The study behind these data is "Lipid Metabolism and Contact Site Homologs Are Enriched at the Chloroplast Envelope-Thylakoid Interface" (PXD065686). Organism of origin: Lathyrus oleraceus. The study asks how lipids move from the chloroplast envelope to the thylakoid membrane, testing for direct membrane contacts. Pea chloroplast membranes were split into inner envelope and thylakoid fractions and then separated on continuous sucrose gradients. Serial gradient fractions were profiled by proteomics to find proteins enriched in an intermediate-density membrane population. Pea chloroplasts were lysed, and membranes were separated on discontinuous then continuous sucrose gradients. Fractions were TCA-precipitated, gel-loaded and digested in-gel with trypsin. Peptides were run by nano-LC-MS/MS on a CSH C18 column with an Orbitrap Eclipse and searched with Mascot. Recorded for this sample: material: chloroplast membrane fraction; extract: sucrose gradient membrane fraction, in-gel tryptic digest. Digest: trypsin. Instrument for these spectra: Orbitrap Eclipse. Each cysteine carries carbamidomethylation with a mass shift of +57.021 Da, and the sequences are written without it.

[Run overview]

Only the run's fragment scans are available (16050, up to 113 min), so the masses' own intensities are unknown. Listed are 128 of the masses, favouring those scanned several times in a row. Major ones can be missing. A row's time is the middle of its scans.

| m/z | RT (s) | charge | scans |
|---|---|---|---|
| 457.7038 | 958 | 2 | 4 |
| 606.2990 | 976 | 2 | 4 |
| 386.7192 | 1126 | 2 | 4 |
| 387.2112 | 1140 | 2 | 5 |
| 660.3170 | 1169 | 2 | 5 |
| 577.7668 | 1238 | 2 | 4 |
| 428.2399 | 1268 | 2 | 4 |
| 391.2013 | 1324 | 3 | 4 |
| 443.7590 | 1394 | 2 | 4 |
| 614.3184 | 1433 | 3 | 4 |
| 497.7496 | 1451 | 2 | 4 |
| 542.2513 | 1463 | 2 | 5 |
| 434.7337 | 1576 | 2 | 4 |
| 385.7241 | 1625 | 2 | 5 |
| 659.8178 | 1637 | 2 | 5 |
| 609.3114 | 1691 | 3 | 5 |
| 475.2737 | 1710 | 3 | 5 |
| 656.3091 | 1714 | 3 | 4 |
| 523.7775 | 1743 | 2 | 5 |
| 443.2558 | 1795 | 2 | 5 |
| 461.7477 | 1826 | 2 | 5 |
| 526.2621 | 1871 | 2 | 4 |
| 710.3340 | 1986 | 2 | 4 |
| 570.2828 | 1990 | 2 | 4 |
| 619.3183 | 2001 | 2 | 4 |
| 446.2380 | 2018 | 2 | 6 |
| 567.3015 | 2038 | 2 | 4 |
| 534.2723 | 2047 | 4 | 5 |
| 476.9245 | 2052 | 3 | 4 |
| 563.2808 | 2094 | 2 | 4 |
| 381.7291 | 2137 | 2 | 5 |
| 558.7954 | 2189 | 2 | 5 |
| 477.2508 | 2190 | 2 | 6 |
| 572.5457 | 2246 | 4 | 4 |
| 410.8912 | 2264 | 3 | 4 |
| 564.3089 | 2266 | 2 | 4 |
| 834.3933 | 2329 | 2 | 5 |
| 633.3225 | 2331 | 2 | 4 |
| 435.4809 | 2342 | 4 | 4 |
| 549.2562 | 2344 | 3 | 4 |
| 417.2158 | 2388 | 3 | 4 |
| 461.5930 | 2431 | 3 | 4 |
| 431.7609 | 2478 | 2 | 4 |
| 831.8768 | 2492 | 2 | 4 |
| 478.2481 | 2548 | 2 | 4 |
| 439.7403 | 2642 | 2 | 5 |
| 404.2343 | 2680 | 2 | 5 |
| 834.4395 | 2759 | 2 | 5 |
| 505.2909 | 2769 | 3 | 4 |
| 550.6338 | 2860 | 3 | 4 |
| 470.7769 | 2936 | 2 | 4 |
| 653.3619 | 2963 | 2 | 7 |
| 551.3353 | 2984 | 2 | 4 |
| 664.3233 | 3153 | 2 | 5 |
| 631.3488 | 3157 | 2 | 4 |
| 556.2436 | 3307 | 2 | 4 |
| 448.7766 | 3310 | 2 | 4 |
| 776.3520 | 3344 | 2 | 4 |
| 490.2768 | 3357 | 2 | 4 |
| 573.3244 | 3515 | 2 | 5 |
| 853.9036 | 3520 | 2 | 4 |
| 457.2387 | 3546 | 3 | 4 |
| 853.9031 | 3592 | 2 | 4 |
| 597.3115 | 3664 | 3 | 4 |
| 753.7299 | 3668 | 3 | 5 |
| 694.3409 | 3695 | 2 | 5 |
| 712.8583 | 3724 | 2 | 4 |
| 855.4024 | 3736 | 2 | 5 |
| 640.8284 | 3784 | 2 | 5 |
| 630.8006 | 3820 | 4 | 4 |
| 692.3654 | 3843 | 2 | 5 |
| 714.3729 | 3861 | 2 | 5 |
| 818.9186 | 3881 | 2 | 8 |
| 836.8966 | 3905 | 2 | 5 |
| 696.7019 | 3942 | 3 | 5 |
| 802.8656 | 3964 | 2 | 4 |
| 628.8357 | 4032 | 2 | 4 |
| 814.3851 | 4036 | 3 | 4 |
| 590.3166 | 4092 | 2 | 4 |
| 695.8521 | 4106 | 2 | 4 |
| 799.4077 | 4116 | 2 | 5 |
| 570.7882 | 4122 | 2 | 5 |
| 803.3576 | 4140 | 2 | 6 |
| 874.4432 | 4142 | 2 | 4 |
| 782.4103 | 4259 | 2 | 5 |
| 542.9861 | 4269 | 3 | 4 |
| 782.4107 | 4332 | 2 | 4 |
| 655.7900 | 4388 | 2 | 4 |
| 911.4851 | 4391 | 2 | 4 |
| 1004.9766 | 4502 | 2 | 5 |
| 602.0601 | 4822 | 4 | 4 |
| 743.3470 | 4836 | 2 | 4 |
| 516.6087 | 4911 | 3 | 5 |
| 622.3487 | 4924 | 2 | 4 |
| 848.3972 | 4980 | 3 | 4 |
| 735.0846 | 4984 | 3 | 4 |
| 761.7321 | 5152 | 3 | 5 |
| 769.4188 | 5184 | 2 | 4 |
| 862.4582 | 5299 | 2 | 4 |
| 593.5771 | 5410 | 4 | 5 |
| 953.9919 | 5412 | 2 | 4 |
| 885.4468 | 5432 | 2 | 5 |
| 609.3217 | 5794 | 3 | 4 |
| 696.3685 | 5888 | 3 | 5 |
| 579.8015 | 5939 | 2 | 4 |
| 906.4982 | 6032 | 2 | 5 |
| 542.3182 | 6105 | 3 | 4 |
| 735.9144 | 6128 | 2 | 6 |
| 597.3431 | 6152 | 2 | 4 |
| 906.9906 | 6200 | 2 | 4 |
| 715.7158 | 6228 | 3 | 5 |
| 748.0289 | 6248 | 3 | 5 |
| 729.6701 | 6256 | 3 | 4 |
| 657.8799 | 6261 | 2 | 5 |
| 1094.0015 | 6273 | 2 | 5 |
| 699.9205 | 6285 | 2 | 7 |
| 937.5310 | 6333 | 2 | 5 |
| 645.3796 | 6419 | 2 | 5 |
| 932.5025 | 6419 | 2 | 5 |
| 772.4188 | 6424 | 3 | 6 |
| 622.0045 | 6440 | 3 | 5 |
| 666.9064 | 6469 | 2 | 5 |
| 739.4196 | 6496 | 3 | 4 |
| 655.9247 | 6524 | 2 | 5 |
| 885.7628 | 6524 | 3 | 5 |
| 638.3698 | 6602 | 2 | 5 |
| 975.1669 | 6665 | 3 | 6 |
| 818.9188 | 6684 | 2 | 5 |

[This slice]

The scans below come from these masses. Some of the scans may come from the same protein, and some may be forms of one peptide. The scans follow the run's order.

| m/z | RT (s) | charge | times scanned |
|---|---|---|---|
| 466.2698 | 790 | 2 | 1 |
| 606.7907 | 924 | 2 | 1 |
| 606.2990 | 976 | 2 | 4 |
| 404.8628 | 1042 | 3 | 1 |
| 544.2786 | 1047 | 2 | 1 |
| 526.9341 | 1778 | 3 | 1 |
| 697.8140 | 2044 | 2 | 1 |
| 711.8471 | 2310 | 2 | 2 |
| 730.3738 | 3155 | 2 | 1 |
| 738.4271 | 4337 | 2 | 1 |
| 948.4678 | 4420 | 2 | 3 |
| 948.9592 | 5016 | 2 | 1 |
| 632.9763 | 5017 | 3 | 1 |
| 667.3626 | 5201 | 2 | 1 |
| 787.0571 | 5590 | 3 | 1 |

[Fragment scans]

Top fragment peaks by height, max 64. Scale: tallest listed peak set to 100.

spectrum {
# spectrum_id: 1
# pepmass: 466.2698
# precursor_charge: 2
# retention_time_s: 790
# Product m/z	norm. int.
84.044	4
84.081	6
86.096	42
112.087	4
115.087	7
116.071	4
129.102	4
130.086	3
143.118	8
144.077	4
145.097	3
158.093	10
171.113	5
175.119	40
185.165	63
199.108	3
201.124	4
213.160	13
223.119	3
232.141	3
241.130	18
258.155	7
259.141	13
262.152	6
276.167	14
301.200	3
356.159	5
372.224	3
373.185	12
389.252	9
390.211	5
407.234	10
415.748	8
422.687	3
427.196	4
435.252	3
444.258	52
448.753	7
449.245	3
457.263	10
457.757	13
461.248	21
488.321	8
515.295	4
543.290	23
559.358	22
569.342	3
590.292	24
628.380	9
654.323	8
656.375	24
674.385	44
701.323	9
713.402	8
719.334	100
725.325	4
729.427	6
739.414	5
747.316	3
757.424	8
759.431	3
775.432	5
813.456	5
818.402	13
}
Top candidate: TRDAVITR, confident, 99%
Protein: WPP domain-containing protein (KIW84_051413, A0A9D4WM09)
Annotation: 175.119 y1, 276.167 y2, 389.252 y3, 488.321 y4, 559.358 y5, 674.385 y6, 415.748 y7^2, 258.155 b2, 373.185 b3, 543.290 b5, 656.375 b6, 757.424 b7, 158.093 y1-17, 259.141 y2-17, 372.224 y3-17, 813.456 y7-17, 407.234 y7-17^2, 241.130 b2-17, 356.159 b3-17, 427.196 b4-17, 739.414 b7-18, 515.295 a5, 628.380 a6, 729.427 a7, 457.263 parent-18^2, 457.757 parent-17^2, 143.118 internal AV-28, 171.113 internal AV, 86.096 L/I immonium, 112.087 R-17 immonium
Probably co-isolated: LVEEAQSR [z=2] - 213.160 b2, 262.152 y2, 390.211 y3, 461.248 y4, 590.292 y5, 719.334 y6, 818.402 y7

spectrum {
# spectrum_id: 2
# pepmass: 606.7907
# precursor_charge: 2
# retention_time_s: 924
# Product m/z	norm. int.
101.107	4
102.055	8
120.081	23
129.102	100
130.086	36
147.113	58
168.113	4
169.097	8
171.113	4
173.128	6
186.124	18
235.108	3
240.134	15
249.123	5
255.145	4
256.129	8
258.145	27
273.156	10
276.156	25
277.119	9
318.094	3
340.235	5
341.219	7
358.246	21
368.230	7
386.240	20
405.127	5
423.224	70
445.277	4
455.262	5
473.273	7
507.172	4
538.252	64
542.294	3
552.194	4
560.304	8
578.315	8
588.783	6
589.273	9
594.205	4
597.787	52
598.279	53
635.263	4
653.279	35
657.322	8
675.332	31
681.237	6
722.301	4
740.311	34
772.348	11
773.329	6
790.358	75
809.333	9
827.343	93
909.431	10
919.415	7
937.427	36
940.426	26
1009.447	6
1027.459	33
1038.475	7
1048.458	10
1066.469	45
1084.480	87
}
Top candidate: KGSISSN[Deamidated]DFEK, confident, 99%
Protein: Outer envelope pore protein 16, chloroplastic (OEP16, Q41050)
Annotation: 147.113 y1, 276.156 y2, 423.224 y3, 538.252 y4, 653.279 y5, 740.311 y6, 827.343 y7, 940.426 y8, 1027.459 y9, 1084.480 y10, 186.124 b2, 273.156 b3, 386.240 b4, 473.273 b5, 560.304 b6, 675.332 b7, 790.358 b8, 937.427 b9, 1066.469 b10, 129.102 y1-18, 130.086 y1-17, 258.145 y2-18, 635.263 y5-18, 722.301 y6-18, 809.333 y7-18, 1009.447 y9-18, 168.113 b2-18, 169.097 b2-17, 255.145 b3-18, 256.129 b3-17, 368.230 b4-18, 455.262 b5-18, 542.294 b6-18, 657.322 b7-18, 772.348 b8-18, 773.329 b8-17, 919.415 b9-18, 1048.458 b10-18, 101.107 a1, 358.246 a4, 445.277 a5, 909.431 a9, 1038.475 a10, 597.787 parent-18^2, 598.279 parent-17^2, 249.123 internal FE-28, 277.119 internal FE, 318.094 internal SN[Deamidated]D, 405.127 internal SSN[Deamidated]D, 507.172 internal N[Deamidated]DFE, 102.055 E immonium, 120.081 F immonium

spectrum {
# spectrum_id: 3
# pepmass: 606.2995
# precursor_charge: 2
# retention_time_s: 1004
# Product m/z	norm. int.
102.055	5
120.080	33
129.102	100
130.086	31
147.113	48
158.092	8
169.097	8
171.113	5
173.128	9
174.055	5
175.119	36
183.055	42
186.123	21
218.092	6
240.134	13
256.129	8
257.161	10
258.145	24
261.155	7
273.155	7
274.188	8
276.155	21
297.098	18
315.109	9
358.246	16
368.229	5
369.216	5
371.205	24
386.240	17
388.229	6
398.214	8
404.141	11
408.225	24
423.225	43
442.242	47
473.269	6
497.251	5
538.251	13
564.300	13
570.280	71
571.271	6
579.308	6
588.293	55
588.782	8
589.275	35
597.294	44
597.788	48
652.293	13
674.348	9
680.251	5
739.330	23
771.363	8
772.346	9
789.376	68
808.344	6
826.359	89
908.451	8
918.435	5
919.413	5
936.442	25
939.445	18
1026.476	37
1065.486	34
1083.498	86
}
Against scan 2, the neutral mass is about 0.98 Da lighter. Recurring here: scan 2's b2, b3, b4, b5, y1, y2, y3 and y4. Moved by the same mass: scan 2's b7 to 674.348, b8 to 789.376, b9 to 936.442, b10 to 1065.486, y5 to 652.293.
Top candidate: KGSISSNDFEK, confident, 99%
Protein: Outer envelope pore protein 16, chloroplastic (OEP16, Q41050)
Annotation: 147.113 y1, 276.155 y2, 423.225 y3, 538.251 y4, 652.293 y5, 739.330 y6, 826.359 y7, 939.445 y8, 1026.476 y9, 1083.498 y10, 186.123 b2, 273.155 b3, 386.240 b4, 473.269 b5, 674.348 b7, 789.376 b8, 936.442 b9, 1065.486 b10, 129.102 y1-18, 130.086 y1-17, 258.145 y2-18, 808.344 y7-18, 169.097 b2-17, 256.129 b3-17, 368.229 b4-18, 369.216 b4-17, 771.363 b8-18, 772.346 b8-17, 918.435 b9-18, 919.413 b9-17, 358.246 a4, 908.451 a9, 597.294 parent-18^2, 597.788 parent-17^2, 404.141 internal SSND, 102.055 E immonium, 120.080 F immonium

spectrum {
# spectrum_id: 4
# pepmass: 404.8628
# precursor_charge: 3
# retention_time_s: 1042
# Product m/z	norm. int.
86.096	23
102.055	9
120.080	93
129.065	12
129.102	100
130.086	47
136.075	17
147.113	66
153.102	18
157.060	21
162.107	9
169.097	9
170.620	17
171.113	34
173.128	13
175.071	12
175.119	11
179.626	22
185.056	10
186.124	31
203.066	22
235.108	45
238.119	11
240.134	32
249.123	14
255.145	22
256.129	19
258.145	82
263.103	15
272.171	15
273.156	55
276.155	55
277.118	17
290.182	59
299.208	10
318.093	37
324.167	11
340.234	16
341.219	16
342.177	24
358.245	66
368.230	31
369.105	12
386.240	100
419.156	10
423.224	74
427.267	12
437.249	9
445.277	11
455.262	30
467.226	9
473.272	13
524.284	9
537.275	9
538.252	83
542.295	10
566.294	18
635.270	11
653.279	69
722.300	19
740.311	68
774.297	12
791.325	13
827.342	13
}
The same neutral mass as scan 2, at another charge, but 2 min later. The peaks in common include that scan's b5, y1, y2, y3, y4, y5, y6 and y7.
Top candidate: KGSISSN[Deamidated]DFEK, confident, 99%
Protein: Outer envelope pore protein 16, chloroplastic (OEP16, Q41050)
Annotation: 147.113 y1, 276.155 y2, 423.224 y3, 538.252 y4, 653.279 y5, 740.311 y6, 827.342 y7, 186.124 b2, 273.156 b3, 386.240 b4, 473.272 b5, 129.102 y1-18, 130.086 y1-17, 258.145 y2-18, 635.270 y5-18, 722.300 y6-18, 169.097 b2-17, 255.145 b3-18, 256.129 b3-17, 368.230 b4-18, 455.262 b5-18, 542.295 b6-18, 358.245 a4, 445.277 a5, 157.060 internal SS-18, 175.071 internal SS, 185.056 internal SN[Deamidated]-18, 203.066 internal SN[Deamidated], 235.108 internal DF-28, 249.123 internal FE-28, 263.103 internal DF, 277.118 internal FE, 318.093 internal SN[Deamidated]D, 86.096 L/I immonium, 102.055 E immonium, 120.080 F immonium

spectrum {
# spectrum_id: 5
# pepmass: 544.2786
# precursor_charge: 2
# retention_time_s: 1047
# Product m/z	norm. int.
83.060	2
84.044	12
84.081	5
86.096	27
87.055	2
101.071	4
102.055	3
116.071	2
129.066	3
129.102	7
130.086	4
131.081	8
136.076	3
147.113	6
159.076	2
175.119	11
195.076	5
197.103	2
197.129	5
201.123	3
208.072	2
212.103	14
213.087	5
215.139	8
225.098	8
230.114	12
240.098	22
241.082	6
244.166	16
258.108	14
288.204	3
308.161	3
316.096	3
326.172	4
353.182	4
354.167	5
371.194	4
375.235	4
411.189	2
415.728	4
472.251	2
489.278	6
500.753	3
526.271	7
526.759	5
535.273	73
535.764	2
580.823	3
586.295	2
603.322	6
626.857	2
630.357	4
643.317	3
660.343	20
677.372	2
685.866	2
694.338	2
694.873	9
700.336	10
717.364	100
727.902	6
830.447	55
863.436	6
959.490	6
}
Top candidate: QEIGGNNSLR, confident, 99%
Protein: Peroxisomal nicotinamide adenine dinucleotide carrier (KIW84_063108, A0A9D4W6T9)
Annotation: 175.119 y1, 288.204 y2, 375.235 y3, 489.278 y4, 603.322 y5, 660.343 y6, 717.364 y7, 830.447 y8, 415.728 y8^2, 959.490 y9, 258.108 b2, 371.194 b3, 472.251 y4-17, 586.295 y5-17, 643.317 y6-17, 700.336 y7-17, 240.098 b2-18, 241.082 b2-17, 353.182 b3-18, 354.167 b3-17, 411.189 b4-17, 101.071 a1, 230.114 a2, 535.273 parent-18^2, 535.764 parent-17^2, 201.123 internal SL, 84.044 E-18 immonium, 86.096 L/I immonium, 87.055 N immonium, 102.055 E immonium

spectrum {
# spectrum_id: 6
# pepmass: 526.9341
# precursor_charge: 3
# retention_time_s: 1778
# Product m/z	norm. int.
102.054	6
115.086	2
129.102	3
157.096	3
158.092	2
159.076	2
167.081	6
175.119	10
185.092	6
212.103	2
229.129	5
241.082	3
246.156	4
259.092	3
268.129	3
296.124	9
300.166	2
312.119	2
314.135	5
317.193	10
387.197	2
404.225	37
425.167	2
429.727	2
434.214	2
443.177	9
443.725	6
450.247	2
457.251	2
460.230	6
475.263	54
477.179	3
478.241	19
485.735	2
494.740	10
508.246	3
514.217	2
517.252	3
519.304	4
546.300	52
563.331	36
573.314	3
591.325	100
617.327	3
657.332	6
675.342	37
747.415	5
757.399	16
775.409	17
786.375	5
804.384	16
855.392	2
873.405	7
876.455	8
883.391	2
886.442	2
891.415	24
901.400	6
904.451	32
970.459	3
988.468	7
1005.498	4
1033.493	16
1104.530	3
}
Top candidate: RYGTLPSEEAASAAR, confident, 99%
Protein: WPP domain-containing protein (KIW84_051413, A0A9D4WM09)
Annotation: 175.119 y1, 246.156 y2, 317.193 y3, 404.225 y4, 475.263 y5, 546.300 y6, 675.342 y7, 804.384 y8, 891.415 y9, 988.468 y10, 494.740 y10^2, 478.241 b4, 591.325 b5, 775.409 b7, 904.451 b8, 1033.493 b9, 517.252 b9^2, 1104.530 b10, 158.092 y1-17, 229.129 y2-17, 300.166 y3-17, 387.197 y4-17, 457.251 y5-18, 657.332 y7-18, 786.375 y8-18, 873.405 y9-18, 970.459 y10-18, 485.735 y10-18^2, 460.230 b4-18, 573.314 b5-18, 757.399 b7-18, 886.442 b8-18, 443.725 b8-18^2, 508.246 b9-18^2, 450.247 a4, 563.331 a5, 747.415 a7, 876.455 a8, 1005.498 a9, 157.096 internal PS-28, 159.076 internal GT, 167.081 internal PS-18, 185.092 internal PS, 241.082 internal EE-18, 259.092 internal EE, 296.124 internal PSE-18, 314.135 internal PSE, 443.177 internal PSEE, 514.217 internal PSEEA, 102.054 E immonium

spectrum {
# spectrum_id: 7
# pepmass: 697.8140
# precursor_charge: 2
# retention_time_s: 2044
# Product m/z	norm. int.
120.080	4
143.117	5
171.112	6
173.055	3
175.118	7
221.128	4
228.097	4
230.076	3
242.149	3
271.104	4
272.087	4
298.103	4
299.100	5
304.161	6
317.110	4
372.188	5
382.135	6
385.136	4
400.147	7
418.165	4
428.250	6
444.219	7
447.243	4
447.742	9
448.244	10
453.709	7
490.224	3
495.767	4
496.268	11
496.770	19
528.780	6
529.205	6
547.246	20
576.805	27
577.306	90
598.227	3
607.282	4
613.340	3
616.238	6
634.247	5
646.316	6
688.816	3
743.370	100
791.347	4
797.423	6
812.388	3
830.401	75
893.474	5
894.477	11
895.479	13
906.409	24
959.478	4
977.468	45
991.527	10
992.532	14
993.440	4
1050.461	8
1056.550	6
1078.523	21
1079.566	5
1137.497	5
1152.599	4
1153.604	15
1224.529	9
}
Top candidate: GDGSTFSPVGGEER, confident, 99%
Protein: Cytochrome P450 monooxygenase 37 (KIW84_044339, A0A9D5AVA3)
Annotation: 175.118 y1, 304.161 y2, 490.224 y4, 547.246 y5, 646.316 y6, 743.370 y7, 372.188 y7^2, 830.401 y8, 977.468 y9, 1078.523 y10, 173.055 b2, 230.076 b3, 317.110 b4, 812.388 y8-18, 299.100 b4-18, 400.147 b5-18, 634.247 b7-18, 688.816 parent-18^2, 120.080 F immonium

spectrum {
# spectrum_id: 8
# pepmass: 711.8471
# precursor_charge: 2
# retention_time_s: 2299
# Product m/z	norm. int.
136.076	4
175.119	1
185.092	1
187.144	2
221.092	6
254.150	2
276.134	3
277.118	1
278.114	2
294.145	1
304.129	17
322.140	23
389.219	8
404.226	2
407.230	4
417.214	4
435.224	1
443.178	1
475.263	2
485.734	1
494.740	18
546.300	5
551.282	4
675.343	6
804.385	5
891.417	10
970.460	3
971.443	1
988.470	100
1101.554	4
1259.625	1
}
Compared with scan 6, this peptide measures about 156.10 Da lighter. The peaks in common include scan 6's y4, y5, y6, y7, y8, y9, y10 and y10^2. Moved by the same mass: that scan's b4 to 322.140 (b3 here), b5 to 435.224 (b4 here).
Top candidate: YGTLPSEEAASAAR, confident, 99%
Protein: WPP domain-containing protein (KIW84_051413, A0A9D4WM09)
Annotation: 175.119 y1, 404.226 y4, 475.263 y5, 546.300 y6, 675.343 y7, 804.385 y8, 891.417 y9, 988.470 y10, 494.740 y10^2, 1101.554 y11, 551.282 y11^2, 1259.625 y13, 221.092 b2, 322.140 b3, 435.224 b4, 970.460 y10-18, 971.443 y10-17, 485.734 y10-18^2, 304.129 b3-18, 417.214 b4-18, 294.145 a3, 407.230 a4, 185.092 internal PS, 443.178 internal PSEE, 136.076 Y immonium

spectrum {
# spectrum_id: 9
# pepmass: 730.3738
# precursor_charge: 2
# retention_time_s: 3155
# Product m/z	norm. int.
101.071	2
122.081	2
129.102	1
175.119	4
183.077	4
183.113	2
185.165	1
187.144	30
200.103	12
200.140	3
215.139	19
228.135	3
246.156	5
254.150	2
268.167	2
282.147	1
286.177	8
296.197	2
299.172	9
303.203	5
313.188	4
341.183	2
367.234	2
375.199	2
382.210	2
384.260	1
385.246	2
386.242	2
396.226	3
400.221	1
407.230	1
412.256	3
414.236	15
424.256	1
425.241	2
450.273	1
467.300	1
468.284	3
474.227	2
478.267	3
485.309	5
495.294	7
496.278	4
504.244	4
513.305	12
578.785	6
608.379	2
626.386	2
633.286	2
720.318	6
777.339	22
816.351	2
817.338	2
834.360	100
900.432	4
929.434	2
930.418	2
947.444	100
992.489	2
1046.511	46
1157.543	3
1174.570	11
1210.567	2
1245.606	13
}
Top candidate: TLAQVIGGSEEEAR, confident, 99%
Protein: MORF/ORRM1/DAG-like MORF domain-containing protein (KIW84_056708, A0A9D4X185)
Annotation: 175.119 y1, 246.156 y2, 375.199 y3, 504.244 y4, 633.286 y5, 720.318 y6, 777.339 y7, 834.360 y8, 947.444 y9, 474.227 y9^2, 1046.511 y10, 1174.570 y11, 1245.606 y12, 215.139 b2, 286.177 b3, 414.236 b4, 513.305 b5, 626.386 b6, 816.351 y8-18, 817.338 y8-17, 929.434 y9-18, 930.418 y9-17, 1157.543 y11-17, 578.785 y11-18^2, 268.167 b3-18, 396.226 b4-18, 495.294 b5-18, 496.278 b5-17, 608.379 b6-18, 187.144 a2, 386.242 a4, 485.309 a5, 200.103 internal AQ, 200.140 internal QV-28, 228.135 internal QV, 299.172 internal AQV, 313.188 internal LAQ, 412.256 internal LAQV, 101.071 Q immonium

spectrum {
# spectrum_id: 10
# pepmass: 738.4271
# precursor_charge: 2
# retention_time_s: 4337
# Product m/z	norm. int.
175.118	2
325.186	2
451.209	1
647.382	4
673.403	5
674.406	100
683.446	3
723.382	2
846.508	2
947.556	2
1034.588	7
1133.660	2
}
Top candidate: LGATVSTYPLQVVK, fairly confident, 90%
Protein: Peroxisomal nicotinamide adenine dinucleotide carrier (KIW84_063108, A0A9D4W6T9)
Annotation: 683.446 y6, 846.508 y7, 947.556 y8, 1034.588 y9, 1133.660 y10, 325.186 b4-18

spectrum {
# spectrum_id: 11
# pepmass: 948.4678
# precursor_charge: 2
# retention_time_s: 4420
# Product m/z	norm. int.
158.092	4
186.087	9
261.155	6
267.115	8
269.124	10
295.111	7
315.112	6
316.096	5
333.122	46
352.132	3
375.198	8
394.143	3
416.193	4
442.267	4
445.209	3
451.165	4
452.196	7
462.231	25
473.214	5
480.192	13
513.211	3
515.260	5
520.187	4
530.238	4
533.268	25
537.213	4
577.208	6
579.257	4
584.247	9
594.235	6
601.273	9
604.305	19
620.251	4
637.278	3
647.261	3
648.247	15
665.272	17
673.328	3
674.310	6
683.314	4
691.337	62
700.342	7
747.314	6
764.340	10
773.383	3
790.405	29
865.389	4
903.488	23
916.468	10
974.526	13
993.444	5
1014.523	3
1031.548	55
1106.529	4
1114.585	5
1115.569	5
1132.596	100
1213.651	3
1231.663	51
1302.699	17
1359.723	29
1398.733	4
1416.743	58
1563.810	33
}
Top candidate: NAM[Oxidation]FGGAVTGALVSAASNNK, confident, 99%
Protein: Outer envelope pore protein 16, chloroplastic (OEP16, Q41050)
Annotation: 261.155 y2, 375.198 y3, 462.231 y4, 533.268 y5, 604.305 y6, 691.337 y7, 790.405 y8, 903.488 y9, 974.526 y10, 1031.548 y11, 1132.596 y12, 1231.663 y13, 1302.699 y14, 1359.723 y15, 1416.743 y16, 1563.810 y17, 186.087 b2, 333.122 b3, 480.192 b4, 537.213 b5, 594.235 b6, 665.272 b7, 764.340 b8, 865.389 b9, 993.444 b11, 1106.529 b12, 445.209 y4-17, 515.260 y5-18, 673.328 y7-18, 674.310 y7-17, 773.383 y8-17, 1014.523 y11-17, 1114.585 y12-18, 1115.569 y12-17, 1213.651 y13-18, 1398.733 y16-18, 269.124 b3-64, 315.112 b3-18, 316.096 b3-17, 416.193 b4-64, 473.214 b5-64, 520.187 b5-17, 530.238 b6-64, 577.208 b6-17, 601.273 b7-64, 647.261 b7-18, 648.247 b7-17, 700.342 b8-64, 747.314 b8-17, 158.092 a2, 452.196 a4, 637.278 a7, 916.468 parent-64^2, 267.115 internal M[Oxidation]F-28, 295.111 internal M[Oxidation]F, 352.132 internal M[Oxidation]FG

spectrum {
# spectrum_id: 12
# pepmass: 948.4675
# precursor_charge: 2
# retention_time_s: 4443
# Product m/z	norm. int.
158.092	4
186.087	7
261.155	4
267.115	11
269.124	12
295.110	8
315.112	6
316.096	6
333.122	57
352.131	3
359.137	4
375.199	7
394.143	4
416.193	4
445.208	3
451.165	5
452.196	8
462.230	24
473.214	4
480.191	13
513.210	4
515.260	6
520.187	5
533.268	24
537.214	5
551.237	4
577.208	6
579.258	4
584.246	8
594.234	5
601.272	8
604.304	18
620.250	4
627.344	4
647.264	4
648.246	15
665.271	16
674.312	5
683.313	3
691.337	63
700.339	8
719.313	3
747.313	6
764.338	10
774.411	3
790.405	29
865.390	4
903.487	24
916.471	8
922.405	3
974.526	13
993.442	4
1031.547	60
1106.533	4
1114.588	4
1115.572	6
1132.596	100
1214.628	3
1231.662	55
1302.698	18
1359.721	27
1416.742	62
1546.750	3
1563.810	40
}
The same precursor as scan 11 and at about the same time. Recurring here: that scan's y10, y11, y12, y13, y14, y15, y16 and y17.
Top candidate: NAM[Oxidation]FGGAVTGALVSAASNNK, confident, 99%
Protein: Outer envelope pore protein 16, chloroplastic (OEP16, Q41050)
Annotation: 261.155 y2, 375.199 y3, 462.230 y4, 533.268 y5, 604.304 y6, 691.337 y7, 790.405 y8, 903.487 y9, 974.526 y10, 1031.547 y11, 1132.596 y12, 1231.662 y13, 1302.698 y14, 1359.721 y15, 1416.742 y16, 1563.810 y17, 186.087 b2, 333.122 b3, 480.191 b4, 537.214 b5, 594.234 b6, 665.271 b7, 764.338 b8, 865.390 b9, 922.405 b10, 993.442 b11, 1106.533 b12, 445.208 y4-17, 515.260 y5-18, 674.312 y7-17, 1114.588 y12-18, 1115.572 y12-17, 1214.628 y13-17, 269.124 b3-64, 315.112 b3-18, 316.096 b3-17, 416.193 b4-64, 473.214 b5-64, 520.187 b5-17, 577.208 b6-17, 601.272 b7-64, 647.264 b7-18, 648.246 b7-17, 700.339 b8-64, 747.313 b8-17, 158.092 a2, 452.196 a4, 916.471 parent-64^2, 267.115 internal M[Oxidation]F-28, 295.110 internal M[Oxidation]F, 352.131 internal M[Oxidation]FG

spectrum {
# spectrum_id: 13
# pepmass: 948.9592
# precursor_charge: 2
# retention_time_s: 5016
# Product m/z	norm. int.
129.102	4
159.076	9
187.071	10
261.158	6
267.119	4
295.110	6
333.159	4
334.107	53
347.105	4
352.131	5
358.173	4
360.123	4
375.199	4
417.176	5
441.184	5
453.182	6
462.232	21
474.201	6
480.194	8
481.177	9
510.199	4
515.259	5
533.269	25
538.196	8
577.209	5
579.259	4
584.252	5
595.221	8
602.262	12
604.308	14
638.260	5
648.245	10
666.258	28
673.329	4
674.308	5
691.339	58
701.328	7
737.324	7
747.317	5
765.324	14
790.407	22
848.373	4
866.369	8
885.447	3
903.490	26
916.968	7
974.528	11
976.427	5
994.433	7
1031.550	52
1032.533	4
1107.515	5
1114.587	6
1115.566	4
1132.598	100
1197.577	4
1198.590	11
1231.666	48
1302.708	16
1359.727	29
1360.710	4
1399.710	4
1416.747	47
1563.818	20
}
Relative to scan 11, the neutral mass is about 0.98 Da heavier. Recurring here: scan 11's y10, y11, y12, y13, y14, y15, y16 and y17. Moved by the same mass: scan 11's b2 to 187.071, b3 to 334.107, b4 to 481.177, b5 to 538.196, b6 to 595.221.
Top candidate: N[Deamidated]AM[Oxidation]FGGAVTGALVSAASNNK, confident, 99%
Protein: Outer envelope pore protein 16, chloroplastic (OEP16, Q41050)
Annotation: 261.158 y2, 375.199 y3, 462.232 y4, 533.269 y5, 604.308 y6, 691.339 y7, 790.407 y8, 903.490 y9, 974.528 y10, 1031.550 y11, 1132.598 y12, 1231.666 y13, 1302.708 y14, 1359.727 y15, 1416.747 y16, 1563.818 y17, 187.071 b2, 334.107 b3, 481.177 b4, 538.196 b5, 595.221 b6, 666.258 b7, 765.324 b8, 866.369 b9, 994.433 b11, 1107.515 b12, 129.102 y1-18, 358.173 y3-17, 515.259 y5-18, 673.329 y7-18, 674.308 y7-17, 1114.587 y12-18, 1115.566 y12-17, 1399.710 y16-17, 417.176 b4-64, 474.201 b5-64, 577.209 b6-18, 602.262 b7-64, 648.245 b7-18, 701.328 b8-64, 747.317 b8-18, 976.427 b11-18, 159.076 a2, 453.182 a4, 510.199 a5, 638.260 a7, 916.968 parent-64^2, 295.110 internal M[Oxidation]F, 333.159 internal FGGA, 352.131 internal M[Oxidation]FG

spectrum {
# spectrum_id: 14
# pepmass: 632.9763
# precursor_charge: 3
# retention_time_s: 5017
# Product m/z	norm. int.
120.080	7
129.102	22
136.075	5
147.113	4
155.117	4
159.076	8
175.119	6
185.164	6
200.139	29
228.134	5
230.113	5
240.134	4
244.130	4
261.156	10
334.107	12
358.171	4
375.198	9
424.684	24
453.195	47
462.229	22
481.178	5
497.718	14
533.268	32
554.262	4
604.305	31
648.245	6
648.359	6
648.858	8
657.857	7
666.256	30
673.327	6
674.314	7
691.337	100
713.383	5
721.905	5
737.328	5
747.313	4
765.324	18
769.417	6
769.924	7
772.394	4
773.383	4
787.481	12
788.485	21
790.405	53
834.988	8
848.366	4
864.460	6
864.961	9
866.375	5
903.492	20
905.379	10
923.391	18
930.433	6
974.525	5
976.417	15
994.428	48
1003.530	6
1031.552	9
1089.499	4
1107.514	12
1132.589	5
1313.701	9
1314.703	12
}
The same neutral mass as scan 13, at another charge and at about the same time. Shared peaks include that scan's y5, y6, y7, y8, y9, y10, y11 and y12.
Top candidate: N[Deamidated]AM[Oxidation]FGGAVTGALVSAASNNK, confident, 99%
Protein: Outer envelope pore protein 16, chloroplastic (OEP16, Q41050)
Annotation: 147.113 y1, 261.156 y2, 375.198 y3, 462.229 y4, 533.268 y5, 604.305 y6, 691.337 y7, 790.405 y8, 903.492 y9, 974.525 y10, 1031.552 y11, 1132.589 y12, 334.107 b3, 481.178 b4, 666.256 b7, 765.324 b8, 866.375 b9, 923.391 b10, 994.428 b11, 1107.514 b12, 129.102 y1-18, 244.130 y2-17, 358.171 y3-17, 673.327 y7-18, 674.314 y7-17, 772.394 y8-18, 773.383 y8-17, 648.245 b7-18, 747.313 b8-18, 848.366 b9-18, 905.379 b10-18, 930.433 b11-64, 976.417 b11-18, 1089.499 b12-18, 159.076 a2, 737.328 a8, 228.134 internal GAV, 230.113 internal TGA, 120.080 F immonium

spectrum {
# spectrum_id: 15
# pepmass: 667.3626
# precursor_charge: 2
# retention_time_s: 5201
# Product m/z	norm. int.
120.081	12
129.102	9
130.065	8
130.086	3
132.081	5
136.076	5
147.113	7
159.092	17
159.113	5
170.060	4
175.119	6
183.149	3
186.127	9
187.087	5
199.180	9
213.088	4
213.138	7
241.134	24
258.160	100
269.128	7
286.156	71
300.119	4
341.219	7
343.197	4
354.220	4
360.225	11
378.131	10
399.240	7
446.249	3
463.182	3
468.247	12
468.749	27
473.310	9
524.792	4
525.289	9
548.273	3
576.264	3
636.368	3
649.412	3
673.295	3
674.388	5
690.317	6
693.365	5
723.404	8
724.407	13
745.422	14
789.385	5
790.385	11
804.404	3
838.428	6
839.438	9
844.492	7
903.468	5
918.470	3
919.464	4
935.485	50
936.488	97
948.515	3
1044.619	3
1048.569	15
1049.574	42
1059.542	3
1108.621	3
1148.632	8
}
Top candidate: WVLPDSYLNVK, confident, 99%
Protein: MORF/ORRM1/DAG-like MORF domain-containing protein (KIW84_056708, A0A9D4X185)
Annotation: 147.113 y1, 360.225 y3, 473.310 y4, 636.368 y5, 723.404 y6, 838.428 y7, 935.485 y8, 468.247 y8^2, 1048.569 y9, 524.792 y9^2, 286.156 b2, 399.240 b3, 129.102 y1-18, 130.086 y1-17, 343.197 y3-17, 258.160 a2, 213.088 internal PD, 300.119 internal PDS, 463.182 internal PDSY, 576.264 internal PDSYL, 136.076 Y immonium, 159.092 W immonium

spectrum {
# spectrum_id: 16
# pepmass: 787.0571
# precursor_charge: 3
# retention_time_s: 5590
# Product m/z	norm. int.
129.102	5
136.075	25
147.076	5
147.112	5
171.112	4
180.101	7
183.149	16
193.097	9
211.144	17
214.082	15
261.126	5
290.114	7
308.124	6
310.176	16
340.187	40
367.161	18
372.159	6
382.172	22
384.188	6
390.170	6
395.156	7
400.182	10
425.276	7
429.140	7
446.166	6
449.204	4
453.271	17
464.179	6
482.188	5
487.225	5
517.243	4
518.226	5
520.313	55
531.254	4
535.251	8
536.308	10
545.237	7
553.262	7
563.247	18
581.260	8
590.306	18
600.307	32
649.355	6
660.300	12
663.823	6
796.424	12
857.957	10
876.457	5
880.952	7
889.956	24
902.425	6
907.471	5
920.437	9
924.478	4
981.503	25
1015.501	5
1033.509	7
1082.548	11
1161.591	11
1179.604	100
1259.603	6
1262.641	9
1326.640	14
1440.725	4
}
Top candidate: SSGYSVPLEIM[Oxidation]PTGQFEPLYK, confident, 99%
Protein: Cytochrome P450 monooxygenase 37 (KIW84_044339, A0A9D5AVA3)
Annotation: 147.112 y1, 310.176 y2, 520.313 y4, 649.355 y5, 796.424 y6, 924.478 y7, 981.503 y8, 1082.548 y9, 1179.604 y10, 590.306 y10^2, 1326.640 y11, 663.823 y11^2, 889.956 y15^2, 395.156 b4, 482.188 b5, 581.260 b6, 920.437 b9, 129.102 y1-18, 1161.591 y10-18, 1262.641 y11-64, 857.957 y15-64^2, 880.952 y15-18^2, 214.082 b3-18, 464.179 b5-18, 563.247 b6-18, 660.300 b7-18, 902.425 b9-18, 1015.501 b10-18, 1259.603 b12-18, 147.076 a2, 367.161 a4, 553.262 a6, 183.149 internal PL-28, 211.144 internal PL, 261.126 internal IM[Oxidation], 290.114 internal SGY-18, 308.124 internal SGY, 340.187 internal PLE, 372.159 internal EIM[Oxidation]-18, 384.188 internal PTGQ, 390.170 internal EIM[Oxidation], 453.271 internal PLEI, 487.225 internal EIM[Oxidation]P, 531.254 internal PTGQF, 600.307 internal PLEIM[Oxidation], 136.075 Y immonium

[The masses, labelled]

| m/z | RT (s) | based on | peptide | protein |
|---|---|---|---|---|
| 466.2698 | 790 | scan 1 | TRDAVITR | WPP domain-containing protein (A0A9D4WM09) |
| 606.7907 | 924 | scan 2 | KGSISSN[Deamidated]DFEK | OEP16 |
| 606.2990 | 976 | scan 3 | KGSISSNDFEK | OEP16 |
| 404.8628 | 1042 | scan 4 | KGSISSN[Deamidated]DFEK | OEP16 |
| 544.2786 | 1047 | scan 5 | QEIGGNNSLR | Peroxisomal nicotinamide adenine dinucleotide carrier (A0A9D4W6T9) |
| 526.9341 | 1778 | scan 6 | RYGTLPSEEAASAAR | WPP domain-containing protein (A0A9D4WM09) |
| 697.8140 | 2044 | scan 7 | GDGSTFSPVGGEER | Cytochrome P450 monooxygenase 37 (A0A9D5AVA3) |
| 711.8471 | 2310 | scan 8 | YGTLPSEEAASAAR | WPP domain-containing protein (A0A9D4WM09) |
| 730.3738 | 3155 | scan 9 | TLAQVIGGSEEEAR | MORF/ORRM1/DAG-like MORF domain-containing protein (A0A9D4X185) |
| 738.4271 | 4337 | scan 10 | LGATVSTYPLQVVK | Peroxisomal nicotinamide adenine dinucleotide carrier (A0A9D4W6T9) |
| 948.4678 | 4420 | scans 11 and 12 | NAM[Oxidation]FGGAVTGALVSAASNNK | OEP16 |
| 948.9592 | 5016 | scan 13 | N[Deamidated]AM[Oxidation]FGGAVTGALVSAASNNK | OEP16 |
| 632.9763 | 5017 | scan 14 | N[Deamidated]AM[Oxidation]FGGAVTGALVSAASNNK | OEP16 |
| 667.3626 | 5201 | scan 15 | WVLPDSYLNVK | MORF/ORRM1/DAG-like MORF domain-containing protein (A0A9D4X185) |
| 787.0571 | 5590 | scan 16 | SSGYSVPLEIM[Oxidation]PTGQFEPLYK | Cytochrome P450 monooxygenase 37 (A0A9D5AVA3) |

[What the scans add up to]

- Scans 1, 6 and 8: 3 peptides of WPP domain-containing protein (KIW84_051413, A0A9D4WM09). These scans cover residues 43-50 and 64-78 of its 166 residues.
- Scans 2, 3, 4, 11, 12, 13 and 14: 2 peptides of Outer envelope pore protein 16, chloroplastic (OEP16, Q41050). These scans cover residues 55-65 and 102-121 of its 146 residues.
- Scans 5 and 10: 2 peptides of Peroxisomal nicotinamide adenine dinucleotide carrier (KIW84_063108, A0A9D4W6T9). These scans cover residues 277-290 and 297-306 of its 370 residues.
- Scans 7 and 16: 2 peptides of Cytochrome P450 monooxygenase 37 (KIW84_044339, A0A9D5AVA3). These scans cover residues 252-265 and 316-336 of its 436 residues.
- Scans 9 and 15: 2 peptides of MORF/ORRM1/DAG-like MORF domain-containing protein (KIW84_056708, A0A9D4X185). These scans cover residues 125-138 and 172-182 of its 407 residues.